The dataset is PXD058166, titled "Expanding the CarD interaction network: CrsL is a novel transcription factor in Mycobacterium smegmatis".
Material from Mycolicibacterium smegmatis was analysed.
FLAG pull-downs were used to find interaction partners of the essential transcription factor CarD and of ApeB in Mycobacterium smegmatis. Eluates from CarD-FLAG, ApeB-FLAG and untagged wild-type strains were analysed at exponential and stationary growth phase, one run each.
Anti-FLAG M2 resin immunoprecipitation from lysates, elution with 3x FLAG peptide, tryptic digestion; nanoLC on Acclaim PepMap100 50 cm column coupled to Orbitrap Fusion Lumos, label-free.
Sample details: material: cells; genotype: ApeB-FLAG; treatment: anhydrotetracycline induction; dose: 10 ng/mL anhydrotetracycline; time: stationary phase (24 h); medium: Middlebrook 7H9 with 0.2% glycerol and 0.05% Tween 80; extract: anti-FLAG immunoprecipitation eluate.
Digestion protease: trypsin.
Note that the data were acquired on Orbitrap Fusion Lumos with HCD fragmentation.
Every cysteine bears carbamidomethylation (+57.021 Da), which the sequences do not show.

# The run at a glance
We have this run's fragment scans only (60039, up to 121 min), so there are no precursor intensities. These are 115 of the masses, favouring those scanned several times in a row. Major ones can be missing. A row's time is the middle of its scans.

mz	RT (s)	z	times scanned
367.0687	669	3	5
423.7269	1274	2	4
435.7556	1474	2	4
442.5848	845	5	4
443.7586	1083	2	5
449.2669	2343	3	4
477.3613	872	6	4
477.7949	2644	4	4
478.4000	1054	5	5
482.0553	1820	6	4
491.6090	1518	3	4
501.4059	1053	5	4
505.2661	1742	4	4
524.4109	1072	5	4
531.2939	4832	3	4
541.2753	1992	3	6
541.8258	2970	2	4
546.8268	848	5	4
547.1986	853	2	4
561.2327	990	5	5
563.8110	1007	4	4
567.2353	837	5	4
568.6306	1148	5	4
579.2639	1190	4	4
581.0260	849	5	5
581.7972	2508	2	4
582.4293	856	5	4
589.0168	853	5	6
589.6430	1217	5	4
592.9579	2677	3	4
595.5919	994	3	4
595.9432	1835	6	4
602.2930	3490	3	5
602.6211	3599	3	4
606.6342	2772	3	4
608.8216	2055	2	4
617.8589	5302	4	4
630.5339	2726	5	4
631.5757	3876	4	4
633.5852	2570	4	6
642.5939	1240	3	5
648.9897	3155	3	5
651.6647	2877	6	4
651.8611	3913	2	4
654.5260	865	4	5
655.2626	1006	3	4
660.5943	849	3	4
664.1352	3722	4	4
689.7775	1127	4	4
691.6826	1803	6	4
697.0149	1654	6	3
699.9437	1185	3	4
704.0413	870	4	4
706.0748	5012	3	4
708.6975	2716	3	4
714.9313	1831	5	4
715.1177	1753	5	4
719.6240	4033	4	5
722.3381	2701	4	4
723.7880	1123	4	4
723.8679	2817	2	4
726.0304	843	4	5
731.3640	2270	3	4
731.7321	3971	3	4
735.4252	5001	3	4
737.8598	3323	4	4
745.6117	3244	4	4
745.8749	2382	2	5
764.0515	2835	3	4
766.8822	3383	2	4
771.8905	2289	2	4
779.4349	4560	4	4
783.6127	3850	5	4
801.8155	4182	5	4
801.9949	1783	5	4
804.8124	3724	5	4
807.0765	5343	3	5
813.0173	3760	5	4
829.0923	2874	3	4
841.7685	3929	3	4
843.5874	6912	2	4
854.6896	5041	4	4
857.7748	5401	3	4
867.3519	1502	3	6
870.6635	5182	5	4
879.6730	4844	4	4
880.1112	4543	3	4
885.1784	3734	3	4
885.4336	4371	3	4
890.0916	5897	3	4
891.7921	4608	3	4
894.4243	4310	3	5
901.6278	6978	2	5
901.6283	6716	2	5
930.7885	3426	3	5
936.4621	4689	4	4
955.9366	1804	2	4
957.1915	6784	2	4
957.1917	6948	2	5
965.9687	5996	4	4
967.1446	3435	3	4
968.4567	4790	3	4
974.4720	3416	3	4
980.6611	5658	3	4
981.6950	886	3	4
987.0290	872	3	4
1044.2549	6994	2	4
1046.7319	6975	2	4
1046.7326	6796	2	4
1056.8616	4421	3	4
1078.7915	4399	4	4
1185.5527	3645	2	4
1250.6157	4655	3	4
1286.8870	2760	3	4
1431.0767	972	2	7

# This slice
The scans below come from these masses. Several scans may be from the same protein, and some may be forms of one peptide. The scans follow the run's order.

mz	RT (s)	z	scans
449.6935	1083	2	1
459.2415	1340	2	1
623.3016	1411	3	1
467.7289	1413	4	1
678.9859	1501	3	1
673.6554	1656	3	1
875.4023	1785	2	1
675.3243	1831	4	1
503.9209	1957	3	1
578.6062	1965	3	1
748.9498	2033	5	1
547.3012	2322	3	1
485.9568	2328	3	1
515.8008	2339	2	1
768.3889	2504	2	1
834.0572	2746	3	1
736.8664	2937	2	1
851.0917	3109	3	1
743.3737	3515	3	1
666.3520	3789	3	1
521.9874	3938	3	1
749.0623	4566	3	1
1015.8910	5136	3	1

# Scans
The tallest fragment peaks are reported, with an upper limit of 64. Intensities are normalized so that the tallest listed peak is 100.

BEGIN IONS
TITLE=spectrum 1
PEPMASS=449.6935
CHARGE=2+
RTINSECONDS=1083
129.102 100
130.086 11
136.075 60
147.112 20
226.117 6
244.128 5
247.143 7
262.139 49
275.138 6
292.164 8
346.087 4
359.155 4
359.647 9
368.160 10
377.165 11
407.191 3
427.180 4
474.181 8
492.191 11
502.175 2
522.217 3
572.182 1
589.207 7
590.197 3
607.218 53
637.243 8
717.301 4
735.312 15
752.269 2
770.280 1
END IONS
Peak assignments:
| m/z | ion |
|---|---|
| 129.102 | y1-H2O |
| 262.139 | y2 |
| 147.112 | y1 |
| 377.165 | y3 |
| 130.086 | y1-NH3 |
| 637.243 | b6 |
| 244.128 | y2-H2O |
| 359.155 | y3-H2O |
| 522.217 | b5 |
| 752.269 | b7 |
Proposed peptide: TTDFGDDK
Estimated confidence: fairly confident
Source protein: Arginine--tRNA ligase (argS, Q9X5M0)

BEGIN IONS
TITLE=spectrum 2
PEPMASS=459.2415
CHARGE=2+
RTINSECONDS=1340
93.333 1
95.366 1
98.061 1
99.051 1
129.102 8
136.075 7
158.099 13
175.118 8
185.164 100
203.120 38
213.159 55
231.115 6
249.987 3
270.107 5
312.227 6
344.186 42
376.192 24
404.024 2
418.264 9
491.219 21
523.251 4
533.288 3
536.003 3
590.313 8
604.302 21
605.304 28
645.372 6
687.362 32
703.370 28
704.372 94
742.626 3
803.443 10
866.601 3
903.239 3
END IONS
Peak assignments:
| m/z | ion |
|---|---|
| 344.186 | y7^2 |
| 203.120 | a2 |
| 687.362 | y7 |
| 418.264 | y4 |
| 129.102 | y1-H2O |
| 590.313 | y6 |
| 231.115 | b2 |
| 270.107 | internal PGD |
| 533.288 | y5 |
Proposed peptide: MVPGDLGTK
Estimated confidence: confident
Source protein: 3-oxosteroid 1-dehydrogenase (ksdD, A0R4S9)

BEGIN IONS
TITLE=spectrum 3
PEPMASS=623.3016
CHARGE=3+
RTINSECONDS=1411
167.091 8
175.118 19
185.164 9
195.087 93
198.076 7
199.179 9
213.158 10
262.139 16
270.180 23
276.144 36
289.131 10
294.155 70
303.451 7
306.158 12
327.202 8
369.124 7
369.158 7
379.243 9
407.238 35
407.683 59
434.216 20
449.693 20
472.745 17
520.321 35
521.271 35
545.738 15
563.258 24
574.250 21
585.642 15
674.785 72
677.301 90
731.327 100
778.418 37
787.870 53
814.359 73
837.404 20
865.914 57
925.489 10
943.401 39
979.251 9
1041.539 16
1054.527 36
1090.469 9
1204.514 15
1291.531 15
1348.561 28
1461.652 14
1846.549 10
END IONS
Peak assignments:
| m/z | ion |
|---|---|
| 731.327 | y13^2 |
| 195.087 | b2 |
| 677.301 | y5 |
| 814.359 | y6 |
| 674.785 | y12^2 |
| 294.155 | b3 |
| 407.683 | y6^2 |
| 865.914 | y16^2 |
| 787.870 | y14^2 |
| 943.401 | y7 |
| 778.418 | b9 |
| 1054.527 | b11 |
| 276.144 | b3-H2O |
| 520.321 | b5 |
| 407.238 | b4 |
| 1348.561 | y12 |
| 563.258 | y4 |
| 270.180 | internal GVI |
| 574.250 | y9^2 |
| 837.404 | y15^2 |
| 434.216 | y3 |
| 175.118 | y1 |
| 545.738 | y8^2 |
| 1291.531 | y11 |
| 1204.514 | y10 |
| 1461.652 | y13 |
| 306.158 | y2 |
| 289.131 | y2-NH3 |
| 925.489 | b10 |
| 213.158 | internal VI |
| 185.164 | internal VI-CO |
| 1090.469 | y8 |
| 379.243 | a4 |
| 167.091 | a2 |
Proposed peptide: HGVILGSGGFEHNEQMR
Estimated confidence: confident
Source protein: 3-oxosteroid 1-dehydrogenase (ksdD, A0R4S9)

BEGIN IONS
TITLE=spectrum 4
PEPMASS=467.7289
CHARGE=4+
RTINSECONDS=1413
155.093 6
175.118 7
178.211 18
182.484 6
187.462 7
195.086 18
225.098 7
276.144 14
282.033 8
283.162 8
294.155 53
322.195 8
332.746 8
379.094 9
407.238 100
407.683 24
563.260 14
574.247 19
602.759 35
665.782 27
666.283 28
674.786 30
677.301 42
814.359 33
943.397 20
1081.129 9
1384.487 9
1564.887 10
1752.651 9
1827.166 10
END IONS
Same neutral mass as scan 3, at another charge and at about the same time. The peaks in common include that scan's y1, y4, y5, y6, y6^2, y7, y9^2 and y12^2.
Peak assignments:
| m/z | ion |
|---|---|
| 407.238 | b4 |
| 294.155 | b3 |
| 677.301 | y5 |
| 602.759 | y10^2 |
| 814.359 | y6 |
| 674.786 | y12^2 |
| 666.283 | y12-H2O^2+i |
| 665.782 | y12-H2O^2 |
| 407.683 | y6^2 |
| 943.397 | y7 |
| 574.247 | y9^2 |
| 195.086 | b2 |
| 563.260 | y4 |
| 276.144 | b3-H2O |
| 175.118 | y1 |
Proposed peptide: HGVILGSGGFEHNEQMR
Estimated confidence: confident
Source protein: 3-oxosteroid 1-dehydrogenase (ksdD, A0R4S9)

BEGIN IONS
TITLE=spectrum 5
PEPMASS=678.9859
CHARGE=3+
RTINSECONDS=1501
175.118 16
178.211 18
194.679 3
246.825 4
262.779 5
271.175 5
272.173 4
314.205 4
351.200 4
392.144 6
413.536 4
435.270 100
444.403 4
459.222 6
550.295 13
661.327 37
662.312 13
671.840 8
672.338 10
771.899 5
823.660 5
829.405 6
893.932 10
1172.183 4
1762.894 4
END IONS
Peak assignments:
| m/z | ion |
|---|---|
| 175.118 | y1 |
| 672.338 | y12^2+i |
| 893.932 | y16^2 |
| 671.840 | y12^2 |
| 829.405 | y15^2 |
| 771.899 | y14^2 |
Proposed peptide: M(+15.99)TEDSLPNAEAGTEIRER
Estimated confidence: fairly confident
Source protein: Integral membrane protein (MSMEG_4209, A0QZZ8)

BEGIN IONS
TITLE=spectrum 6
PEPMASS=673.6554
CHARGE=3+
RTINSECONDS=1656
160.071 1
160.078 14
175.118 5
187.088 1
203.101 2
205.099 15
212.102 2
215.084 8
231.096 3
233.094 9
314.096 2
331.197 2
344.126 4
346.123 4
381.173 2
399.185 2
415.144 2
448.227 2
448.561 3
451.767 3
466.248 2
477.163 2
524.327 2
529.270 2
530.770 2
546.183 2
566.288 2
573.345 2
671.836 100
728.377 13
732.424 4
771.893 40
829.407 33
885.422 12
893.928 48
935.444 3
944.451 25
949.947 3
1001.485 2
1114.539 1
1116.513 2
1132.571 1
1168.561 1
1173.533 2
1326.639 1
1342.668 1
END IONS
Compared with scan 5, this peptide measures about 15.99 Da lighter. Recurring here: that scan's y1, y12^2, y14^2, y15^2 and y16^2.
Peak assignments:
| m/z | ion |
|---|---|
| 671.836 | y12^2 |
| 893.928 | y16^2 |
| 771.893 | y14^2 |
| 829.407 | y15^2 |
| 944.451 | y17^2 |
| 205.099 | a2 |
| 728.377 | y13^2 |
| 885.422 | y16-NH3^2 |
| 233.094 | b2 |
| 215.084 | b2-H2O |
| 175.118 | y1 |
| 344.126 | b3-H2O |
| 346.123 | internal TED |
| 935.444 | y17-H2O^2 |
| 231.096 | internal TE |
| 203.101 | internal TE-CO |
| 466.248 | y8^2 |
| 573.345 | y4 |
| 477.163 | b4 |
| 566.288 | y10^2 |
| 546.183 | b5-H2O |
| 212.102 | internal PN |
| 530.770 | y9^2 |
| 1342.668 | y12 |
| 1114.539 | y10-NH3 |
Proposed peptide: MTEDSLPNAEAGTEIRER
Estimated confidence: confident
Source protein: Integral membrane protein (MSMEG_4209, A0QZZ8)
Probable second peptide in the scan: LTLRDESADDGIAHHLVR (3+), giving y4 524.327, y6 732.424, b9 1001.485, b10 1116.513, b11 1173.533

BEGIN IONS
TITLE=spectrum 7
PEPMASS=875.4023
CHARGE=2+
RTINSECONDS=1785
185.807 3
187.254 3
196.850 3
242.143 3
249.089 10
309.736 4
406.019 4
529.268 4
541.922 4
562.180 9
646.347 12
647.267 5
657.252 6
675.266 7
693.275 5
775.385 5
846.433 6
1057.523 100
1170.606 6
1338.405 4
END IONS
Peak assignments:
| m/z | ion |
|---|---|
| 1057.523 | y10 |
| 646.347 | y6 |
| 249.089 | b2 |
| 562.180 | b5-H2O |
| 675.266 | b6-H2O |
| 846.433 | y8 |
| 1170.606 | y11 |
| 693.275 | b6 |
| 775.385 | y7 |
| 529.268 | y10^2 |
Proposed peptide: M(+15.99)TEDSLPNAEAGTEIR
Estimated confidence: fairly confident
Source protein: Integral membrane protein (MSMEG_4209, A0QZZ8)

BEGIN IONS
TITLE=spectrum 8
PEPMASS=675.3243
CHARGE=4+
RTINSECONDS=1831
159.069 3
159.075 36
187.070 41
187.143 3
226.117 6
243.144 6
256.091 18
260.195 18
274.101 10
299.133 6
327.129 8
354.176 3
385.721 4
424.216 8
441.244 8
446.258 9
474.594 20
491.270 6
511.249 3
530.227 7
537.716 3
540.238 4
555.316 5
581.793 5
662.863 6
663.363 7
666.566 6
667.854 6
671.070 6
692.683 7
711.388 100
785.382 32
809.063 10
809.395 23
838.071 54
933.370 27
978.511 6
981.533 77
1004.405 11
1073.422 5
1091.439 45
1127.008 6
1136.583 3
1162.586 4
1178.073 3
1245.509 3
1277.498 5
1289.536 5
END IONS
Peak assignments:
| m/z | ion |
|---|---|
| 711.388 | y13^2 |
| 981.533 | y9 |
| 838.071 | y22^3 |
| 187.070 | b2 |
| 159.075 | a2 |
| 785.382 | y20^3 |
| 809.395 | y21^3+i |
| 474.594 | y13^3 |
| 256.091 | b3-H2O |
| 260.195 | y2 |
| 809.063 | y21^3 |
| 274.101 | b3 |
| 446.258 | y4 |
| 327.129 | b4-H2O |
| 441.244 | internal PTNK |
| 692.683 | y18^3 |
| 663.363 | y12^2+i |
| 243.144 | internal NK |
| 662.863 | y12^2 |
| 491.270 | y9^2 |
| 1127.008 | b20^2 |
| 671.070 | precursor-NH3^4 |
| 1277.498 | b11 |
| 555.316 | y10^2 |
| 385.721 | y7^2 |
| 511.249 | internal PNLGE |
Proposed peptide: GESAYDRYYGDPTNKPNPNLGEIK
Estimated confidence: fairly confident
Source protein: 3-oxosteroid 1-dehydrogenase (ksdD, A0R4S9)

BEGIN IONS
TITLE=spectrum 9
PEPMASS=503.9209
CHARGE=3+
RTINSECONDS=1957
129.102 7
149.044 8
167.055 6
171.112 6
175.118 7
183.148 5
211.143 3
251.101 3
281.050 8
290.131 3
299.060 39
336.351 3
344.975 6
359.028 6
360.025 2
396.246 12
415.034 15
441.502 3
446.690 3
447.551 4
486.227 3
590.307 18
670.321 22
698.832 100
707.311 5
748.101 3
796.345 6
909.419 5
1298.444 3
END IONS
Peak assignments:
| m/z | ion |
|---|---|
| 698.832 | y12^2 |
| 670.321 | y11^2 |
| 590.307 | y10^2 |
| 396.246 | y6^2 |
| 175.118 | y1 |
| 171.112 | b2 |
Proposed peptide: IGCGDTDRVTLFR
Estimated confidence: fairly confident
Source protein: ESX-1 secretion system protein EccA1 (eccA1, A0QNI9)

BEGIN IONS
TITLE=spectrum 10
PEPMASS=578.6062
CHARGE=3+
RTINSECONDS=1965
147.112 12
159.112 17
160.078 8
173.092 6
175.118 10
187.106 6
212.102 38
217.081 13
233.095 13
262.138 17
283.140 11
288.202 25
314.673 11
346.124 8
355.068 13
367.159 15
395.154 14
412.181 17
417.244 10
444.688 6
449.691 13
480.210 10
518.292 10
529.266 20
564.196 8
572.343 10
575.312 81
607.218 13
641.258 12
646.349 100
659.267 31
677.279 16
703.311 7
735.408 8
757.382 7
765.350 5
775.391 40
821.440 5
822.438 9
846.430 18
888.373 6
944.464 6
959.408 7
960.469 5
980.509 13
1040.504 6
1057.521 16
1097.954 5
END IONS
Compared with scan 7, the neutral mass is about 15.99 Da lighter. The peaks in common include scan 7's y6, y7, y8, y10 and y10^2. Moved by the same mass: scan 7's b2 to 233.095, b6 to 677.279.
Peak assignments:
| m/z | ion |
|---|---|
| 646.349 | y6 |
| 575.312 | y5 |
| 775.391 | y7 |
| 212.102 | internal PN |
| 659.267 | b6-H2O |
| 288.202 | y2 |
| 529.266 | y10^2 |
| 846.430 | y8 |
| 412.181 | internal PNAE |
| 1057.521 | y10 |
| 677.279 | b6 |
| 233.095 | b2 |
| 314.673 | y6-H2O^2 |
| 283.140 | internal PNA |
| 417.244 | y3 |
| 175.118 | y1 |
| 518.292 | y4 |
| 564.196 | b5 |
| 346.124 | internal TED |
| 757.382 | y7-H2O |
| 959.408 | b9 |
| 1040.504 | y10-NH3 |
| 888.373 | b8 |
| 960.469 | y9 |
Proposed peptide: MTEDSLPNAEAGTEIR
Estimated confidence: confident
Source protein: Integral membrane protein (MSMEG_4209, A0QZZ8)

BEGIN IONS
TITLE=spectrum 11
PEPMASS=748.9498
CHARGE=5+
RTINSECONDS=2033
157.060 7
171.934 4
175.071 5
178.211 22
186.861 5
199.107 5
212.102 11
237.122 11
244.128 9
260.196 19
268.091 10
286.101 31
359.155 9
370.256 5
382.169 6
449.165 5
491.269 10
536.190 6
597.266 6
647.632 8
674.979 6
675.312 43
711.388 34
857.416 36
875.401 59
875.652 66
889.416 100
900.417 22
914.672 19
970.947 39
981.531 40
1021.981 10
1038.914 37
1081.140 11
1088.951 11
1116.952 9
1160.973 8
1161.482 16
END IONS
Against scan 8, the neutral mass is about 1042.44 Da heavier. Shared peaks include scan 8's y2, y9, y9^2 and y13^2.
Peak assignments:
| m/z | ion |
|---|---|
| 981.531 | y9 |
| 711.388 | y13^2 |
| 260.196 | y2 |
| 491.269 | y9^2 |
| 244.128 | b3 |
| 359.155 | b4 |
Proposed peptide: SGVDEDFHRGESAYDRYYGDPTNKPNPNLGEIK
Estimated confidence: tentative
Source protein: 3-oxosteroid 1-dehydrogenase (ksdD, A0R4S9), if the peptide is right

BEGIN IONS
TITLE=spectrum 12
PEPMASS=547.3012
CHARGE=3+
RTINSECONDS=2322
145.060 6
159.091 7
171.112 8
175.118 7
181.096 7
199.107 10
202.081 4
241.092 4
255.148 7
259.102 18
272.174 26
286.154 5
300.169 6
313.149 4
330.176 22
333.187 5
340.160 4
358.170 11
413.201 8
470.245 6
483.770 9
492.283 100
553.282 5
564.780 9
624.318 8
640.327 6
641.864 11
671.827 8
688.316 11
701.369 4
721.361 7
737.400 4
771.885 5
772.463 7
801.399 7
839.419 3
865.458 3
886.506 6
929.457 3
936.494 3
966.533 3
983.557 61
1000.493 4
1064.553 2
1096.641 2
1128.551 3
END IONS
Peak assignments:
| m/z | ion |
|---|---|
| 492.283 | y8^2 |
| 983.557 | y8 |
| 272.174 | internal WI-CO |
| 330.176 | a5 |
| 259.102 | b4 |
| 358.170 | b5 |
| 641.864 | y10^2 |
| 483.770 | y8-NH3^2 |
| 175.118 | y1 |
| 772.463 | y6 |
| 159.091 | Imm-W |
| 145.060 | b2 |
| 300.169 | internal WI |
| 886.506 | y7 |
| 286.154 | internal VW |
| 340.160 | b5-H2O |
| 202.081 | b3 |
| 241.092 | b4-H2O |
| 966.533 | y8-NH3 |
| 1096.641 | y9 |
Proposed peptide: SGGGVWIPNNEILKR
Estimated confidence: confident
Source protein: 3-oxosteroid 1-dehydrogenase (ksdD, A0R4S9)

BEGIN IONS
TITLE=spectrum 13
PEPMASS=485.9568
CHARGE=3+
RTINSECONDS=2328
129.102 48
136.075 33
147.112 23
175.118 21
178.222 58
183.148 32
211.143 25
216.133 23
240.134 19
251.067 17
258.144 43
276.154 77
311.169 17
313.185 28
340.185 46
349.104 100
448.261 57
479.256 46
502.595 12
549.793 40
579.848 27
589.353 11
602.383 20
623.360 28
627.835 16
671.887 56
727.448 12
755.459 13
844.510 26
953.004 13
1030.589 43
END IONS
Peak assignments:
| m/z | ion |
|---|---|
| 448.261 | y12^3 |
| 671.887 | y12^2 |
| 129.102 | y1-H2O |
| 1030.589 | y9 |
| 183.148 | a2 |
| 623.360 | y11^2 |
| 313.185 | internal PSK |
| 579.848 | y10^2 |
| 844.510 | y8 |
| 211.143 | b2 |
| 147.112 | y1 |
| 602.383 | y6 |
Proposed peptide: IPSKWLESGVIVK
Estimated confidence: confident
Source protein: 3-oxosteroid 1-dehydrogenase (ksdD, A0R4S9)

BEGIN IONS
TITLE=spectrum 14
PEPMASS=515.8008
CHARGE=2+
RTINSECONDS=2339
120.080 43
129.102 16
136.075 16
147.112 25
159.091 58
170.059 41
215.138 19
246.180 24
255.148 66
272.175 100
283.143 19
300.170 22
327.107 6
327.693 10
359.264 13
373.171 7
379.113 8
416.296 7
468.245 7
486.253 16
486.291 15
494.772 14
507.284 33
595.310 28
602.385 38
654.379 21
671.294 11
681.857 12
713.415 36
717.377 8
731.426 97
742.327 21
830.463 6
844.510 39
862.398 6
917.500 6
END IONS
Relative to scan 13, the neutral mass is about 425.26 Da lighter. The peaks in common include scan 13's y1, y6 and y8.
Peak assignments:
| m/z | ion |
|---|---|
| 272.175 | a2 |
| 731.426 | y7 |
| 159.091 | Imm-W |
| 844.510 | y8 |
| 602.385 | y6 |
| 713.415 | y7-H2O |
| 507.284 | precursor-NH3^2 |
| 147.112 | y1 |
| 246.180 | y2 |
| 300.170 | b2 |
| 129.102 | y1-H2O |
| 359.264 | y3 |
| 373.171 | internal ESGV |
Proposed peptide: WLESGVIVK
Estimated confidence: confident
Source protein: 3-oxosteroid 1-dehydrogenase (ksdD, A0R4S9)

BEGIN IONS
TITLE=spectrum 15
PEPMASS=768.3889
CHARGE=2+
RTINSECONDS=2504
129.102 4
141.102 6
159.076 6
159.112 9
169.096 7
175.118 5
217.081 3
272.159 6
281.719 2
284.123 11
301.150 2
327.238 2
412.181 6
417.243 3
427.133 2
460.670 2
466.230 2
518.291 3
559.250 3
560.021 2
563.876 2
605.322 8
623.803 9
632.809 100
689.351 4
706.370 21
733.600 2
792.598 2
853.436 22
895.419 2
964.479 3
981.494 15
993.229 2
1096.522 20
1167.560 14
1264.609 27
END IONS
Peak assignments:
| m/z | ion |
|---|---|
| 632.809 | y11^2 |
| 1264.609 | y11 |
| 853.436 | y7 |
| 706.370 | y6 |
| 1096.522 | y9 |
| 981.494 | y8 |
| 1167.560 | y10 |
| 284.123 | internal PAD |
| 623.803 | y11-H2O^2 |
| 605.322 | y5 |
| 169.096 | internal PA |
| 159.076 | b2 |
| 141.102 | internal PA-CO |
| 272.159 | b3 |
| 412.181 | internal PADQ |
| 175.118 | y1 |
| 689.351 | y12^2 |
| 559.250 | internal PADQF |
| 518.291 | y4 |
| 417.243 | y3 |
Proposed peptide: TGLPADQFTSTIER
Estimated confidence: confident
Source protein: 3-oxosteroid 1-dehydrogenase (ksdD, A0R4S9)

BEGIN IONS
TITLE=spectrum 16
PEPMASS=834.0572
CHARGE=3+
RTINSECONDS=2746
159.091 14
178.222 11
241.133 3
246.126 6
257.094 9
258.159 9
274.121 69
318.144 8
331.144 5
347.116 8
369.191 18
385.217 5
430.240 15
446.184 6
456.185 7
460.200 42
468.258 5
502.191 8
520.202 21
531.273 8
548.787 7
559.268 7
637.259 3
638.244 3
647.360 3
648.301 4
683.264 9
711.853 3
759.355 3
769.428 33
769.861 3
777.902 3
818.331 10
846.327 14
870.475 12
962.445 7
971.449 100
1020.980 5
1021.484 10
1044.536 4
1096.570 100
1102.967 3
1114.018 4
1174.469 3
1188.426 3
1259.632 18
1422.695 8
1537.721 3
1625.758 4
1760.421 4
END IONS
Peak assignments:
| m/z | ion |
|---|---|
| 1096.570 | y11 |
| 971.449 | y18^2 |
| 274.121 | b2 |
| 460.200 | b3 |
| 769.428 | y8 |
| 520.202 | internal PGYSD |
| 1259.632 | y12 |
| 430.240 | y4 |
| 159.091 | Imm-W |
| 870.475 | y9 |
| 1021.484 | y19^2+i |
| 683.264 | internal PGYSDY |
| 318.144 | internal PGY |
| 347.116 | internal CW |
| 1422.695 | y13 |
| 531.273 | a4 |
| 548.787 | y11^2 |
| 559.268 | b4 |
| 962.445 | y18-H2O^2 |
| 246.126 | a2 |
| 446.184 | internal CWV |
| 385.217 | y8^2 |
| 1020.980 | y19^2 |
| 1114.018 | y20^2 |
| 1537.721 | y14 |
| 711.853 | y13^2 |
Proposed peptide: LCWVPGYSDYYPETPGGKPTGR
Estimated confidence: fairly confident
Source protein: 3-oxosteroid 1-dehydrogenase (ksdD, A0R4S9)

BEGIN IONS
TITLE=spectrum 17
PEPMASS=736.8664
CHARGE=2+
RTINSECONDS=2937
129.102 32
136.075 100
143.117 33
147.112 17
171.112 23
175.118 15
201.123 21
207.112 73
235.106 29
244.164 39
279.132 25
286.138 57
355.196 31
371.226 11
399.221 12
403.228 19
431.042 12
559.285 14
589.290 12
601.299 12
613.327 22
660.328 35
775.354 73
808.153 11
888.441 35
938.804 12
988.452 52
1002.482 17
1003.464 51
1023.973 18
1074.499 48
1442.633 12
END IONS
Peak assignments:
| m/z | ion |
|---|---|
| 775.354 | y7 |
| 286.138 | b3 |
| 1003.464 | y9 |
| 1074.499 | y10 |
| 660.328 | y6 |
| 888.441 | y8 |
| 143.117 | a2 |
| 171.112 | b2 |
| 403.228 | y3 |
| 175.118 | y1 |
| 399.221 | b4 |
| 589.290 | y5 |
| 371.226 | a4 |
Proposed peptide: GIDLADIDAADVER
Estimated confidence: confident
Source protein: General substrate transporter (MSMEI_5867, I7FLW8)

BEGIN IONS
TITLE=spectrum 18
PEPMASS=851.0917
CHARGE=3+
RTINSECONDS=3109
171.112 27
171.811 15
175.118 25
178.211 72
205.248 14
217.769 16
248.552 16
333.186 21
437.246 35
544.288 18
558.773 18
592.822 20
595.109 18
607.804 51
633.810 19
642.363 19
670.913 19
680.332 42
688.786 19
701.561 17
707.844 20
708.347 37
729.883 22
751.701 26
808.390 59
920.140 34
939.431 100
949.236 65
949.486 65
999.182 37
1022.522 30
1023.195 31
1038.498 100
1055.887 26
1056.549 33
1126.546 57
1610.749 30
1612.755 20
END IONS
Peak assignments:
| m/z | ion |
|---|---|
| 939.431 | y7 |
| 1038.498 | y8 |
| 808.390 | y6 |
| 1126.546 | y19^2 |
| 680.332 | y5 |
| 437.246 | y3 |
| 1610.749 | y13 |
| 171.112 | b2 |
| 175.118 | y1 |
| 707.844 | b13^2 |
| 633.810 | b12-NH3^2 |
Proposed peptide: GLEPPYGKVPMNMVVMQQDYVR
Estimated confidence: fairly confident
Source protein: 3-oxosteroid 1-dehydrogenase (ksdD, A0R4S9)

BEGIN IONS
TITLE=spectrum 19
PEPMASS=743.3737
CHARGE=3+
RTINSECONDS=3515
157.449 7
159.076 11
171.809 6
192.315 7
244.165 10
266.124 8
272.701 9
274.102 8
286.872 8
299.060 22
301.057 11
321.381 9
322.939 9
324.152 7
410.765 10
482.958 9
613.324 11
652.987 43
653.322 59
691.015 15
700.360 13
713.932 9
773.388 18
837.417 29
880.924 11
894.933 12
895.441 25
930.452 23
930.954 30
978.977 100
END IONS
Peak assignments:
| m/z | ion |
|---|---|
| 978.977 | y17^2 |
| 653.322 | y17^3+i |
| 652.987 | y17^3 |
| 930.954 | y16^2+i |
| 837.417 | y14^2 |
| 895.441 | y15^2+i |
| 930.452 | y16^2 |
| 773.388 | y13^2 |
| 894.933 | y15^2 |
| 880.924 | b16-H2O^2 |
| 159.076 | b2 |
| 244.165 | a3 |
Proposed peptide: TGLPADQFTSTIERFNGFAR
Estimated confidence: fairly confident
Source protein: 3-oxosteroid 1-dehydrogenase (ksdD, A0R4S9)

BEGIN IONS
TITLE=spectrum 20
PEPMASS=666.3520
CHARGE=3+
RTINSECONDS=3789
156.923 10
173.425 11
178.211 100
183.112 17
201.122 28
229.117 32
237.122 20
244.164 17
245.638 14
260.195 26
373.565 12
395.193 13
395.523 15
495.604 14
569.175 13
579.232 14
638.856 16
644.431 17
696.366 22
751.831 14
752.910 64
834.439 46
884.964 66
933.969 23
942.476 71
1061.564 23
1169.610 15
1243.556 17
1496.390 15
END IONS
Peak assignments:
| m/z | ion |
|---|---|
| 942.476 | y16^2 |
| 884.964 | y15^2 |
| 752.910 | y13^2 |
| 834.439 | y14^2 |
| 229.117 | b2 |
| 201.122 | a2 |
| 260.195 | y2 |
| 933.969 | y16-NH3^2 |
| 696.366 | y12^2 |
| 638.856 | y11^2 |
Proposed peptide: IDTYLDRGPEMLSFVLK
Estimated confidence: fairly confident
Source protein: 3-oxosteroid 1-dehydrogenase (ksdD, A0R4S9)

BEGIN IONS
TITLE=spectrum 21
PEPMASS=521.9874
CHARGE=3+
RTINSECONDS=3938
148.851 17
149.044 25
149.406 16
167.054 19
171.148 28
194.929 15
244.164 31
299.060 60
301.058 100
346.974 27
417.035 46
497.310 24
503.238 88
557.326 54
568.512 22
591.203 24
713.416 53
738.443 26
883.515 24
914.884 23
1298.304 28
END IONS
Peak assignments:
| m/z | ion |
|---|---|
| 557.326 | y5 |
| 713.416 | y7 |
| 244.164 | y2 |
| 171.148 | a2 |
| 738.443 | b8 |
| 883.515 | y9 |
| 497.310 | b5 |
Proposed peptide: VVANILAGLGVIAEPK
Estimated confidence: fairly confident
Source protein: ESX-1 secretion system protein EccA1 (eccA1, A0QNI9)

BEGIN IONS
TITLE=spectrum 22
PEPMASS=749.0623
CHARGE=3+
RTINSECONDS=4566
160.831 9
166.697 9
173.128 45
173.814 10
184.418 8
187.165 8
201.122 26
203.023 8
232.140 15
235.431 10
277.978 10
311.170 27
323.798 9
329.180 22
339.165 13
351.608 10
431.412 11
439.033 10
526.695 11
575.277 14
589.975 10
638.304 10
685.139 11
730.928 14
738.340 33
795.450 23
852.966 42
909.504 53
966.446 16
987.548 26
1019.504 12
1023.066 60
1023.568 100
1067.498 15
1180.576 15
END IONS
Peak assignments:
| m/z | ion |
|---|---|
| 738.340 | y6 |
| 311.170 | internal LNT-H2O |
| 329.180 | internal LNT |
| 966.446 | y8 |
| 1180.576 | y10 |
| 232.140 | y2 |
| 1067.498 | y9 |
| 575.277 | y5 |
| 339.165 | b4-H2O |
Proposed peptide: EAGVPVLLNTALTDLYVEDGR
Estimated confidence: fairly confident
Source protein: 3-oxosteroid 1-dehydrogenase (ksdD, A0R4S9)

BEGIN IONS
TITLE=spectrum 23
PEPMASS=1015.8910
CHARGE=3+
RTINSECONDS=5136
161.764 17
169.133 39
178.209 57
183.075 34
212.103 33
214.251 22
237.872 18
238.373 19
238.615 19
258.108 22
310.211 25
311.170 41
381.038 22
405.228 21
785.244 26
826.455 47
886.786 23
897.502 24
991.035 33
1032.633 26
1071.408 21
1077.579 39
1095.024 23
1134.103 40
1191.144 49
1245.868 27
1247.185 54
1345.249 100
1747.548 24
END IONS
Peak assignments:
| m/z | ion |
|---|---|
| 1345.249 | y24^2 |
| 1247.185 | y22^2 |
| 826.455 | y14^2 |
| 1134.103 | y20^2 |
| 183.075 | b2-H2O |
| 991.035 | y17^2 |
| 1032.633 | y9 |
| 310.211 | internal PVL |
| 258.108 | b3 |
Proposed peptide: EAGVPVLLNTALTDLYVEDGRVLGIYVR
Estimated confidence: fairly confident
Source protein: 3-oxosteroid 1-dehydrogenase (ksdD, A0R4S9)

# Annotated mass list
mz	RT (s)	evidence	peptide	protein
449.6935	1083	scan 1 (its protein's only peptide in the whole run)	TTDFGDDK	argS (rests on one peptide)
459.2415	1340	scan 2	MVPGDLGTK	ksdD
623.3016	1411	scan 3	HGVILGSGGFEHNEQMR	ksdD
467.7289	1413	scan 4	HGVILGSGGFEHNEQMR	ksdD
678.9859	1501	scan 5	M(+15.99)TEDSLPNAEAGTEIRER	Integral membrane protein (A0QZZ8)
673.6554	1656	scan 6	MTEDSLPNAEAGTEIRER	Integral membrane protein (A0QZZ8)
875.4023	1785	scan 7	M(+15.99)TEDSLPNAEAGTEIR	Integral membrane protein (A0QZZ8)
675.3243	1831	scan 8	GESAYDRYYGDPTNKPNPNLGEIK	ksdD
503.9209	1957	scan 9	IGCGDTDRVTLFR	eccA1
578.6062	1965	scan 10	MTEDSLPNAEAGTEIR	Integral membrane protein (A0QZZ8)
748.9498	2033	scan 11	SGVDEDFHRGESAYDRYYGDPTNKPNPNLGEIK (uncertain)	ksdD, if the peptide is right
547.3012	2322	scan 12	SGGGVWIPNNEILKR	ksdD
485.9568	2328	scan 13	IPSKWLESGVIVK	ksdD
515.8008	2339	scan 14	WLESGVIVK	ksdD
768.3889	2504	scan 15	TGLPADQFTSTIER	ksdD
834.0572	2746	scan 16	LCWVPGYSDYYPETPGGKPTGR	ksdD
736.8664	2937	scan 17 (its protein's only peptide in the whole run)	GIDLADIDAADVER	General substrate transporter (I7FLW8) (rests on one peptide)
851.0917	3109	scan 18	GLEPPYGKVPMNMVVMQQDYVR	ksdD
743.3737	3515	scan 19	TGLPADQFTSTIERFNGFAR	ksdD
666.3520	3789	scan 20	IDTYLDRGPEMLSFVLK	ksdD
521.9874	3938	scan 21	VVANILAGLGVIAEPK	eccA1
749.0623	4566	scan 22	EAGVPVLLNTALTDLYVEDGR	ksdD
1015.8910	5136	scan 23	EAGVPVLLNTALTDLYVEDGRVLGIYVR	ksdD

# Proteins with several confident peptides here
- Scans 2, 3, 4, 8, 12, 13, 14, 15, 16, 18, 19, 20, 22 and 23: 13 peptides of 3-oxosteroid 1-dehydrogenase (ksdD, A0R4S9). These scans cover residues 50-64, 91-107, 113-134, 152-173, 221-248, 265-281, 409-421, 432-451, 461-484 and 493-501 of its 569 residues. Scan 11 may belong here too.
- Scans 5, 6, 7 and 10: 2 peptides of Integral membrane protein (MSMEG_4209, A0QZZ8). These scans cover residues 1-18 of its 178 residues.
- Scans 9 and 21: 2 peptides of ESX-1 secretion system protein EccA1 (eccA1, A0QNI9). These scans cover residues 45-57 and 347-362 of its 574 residues.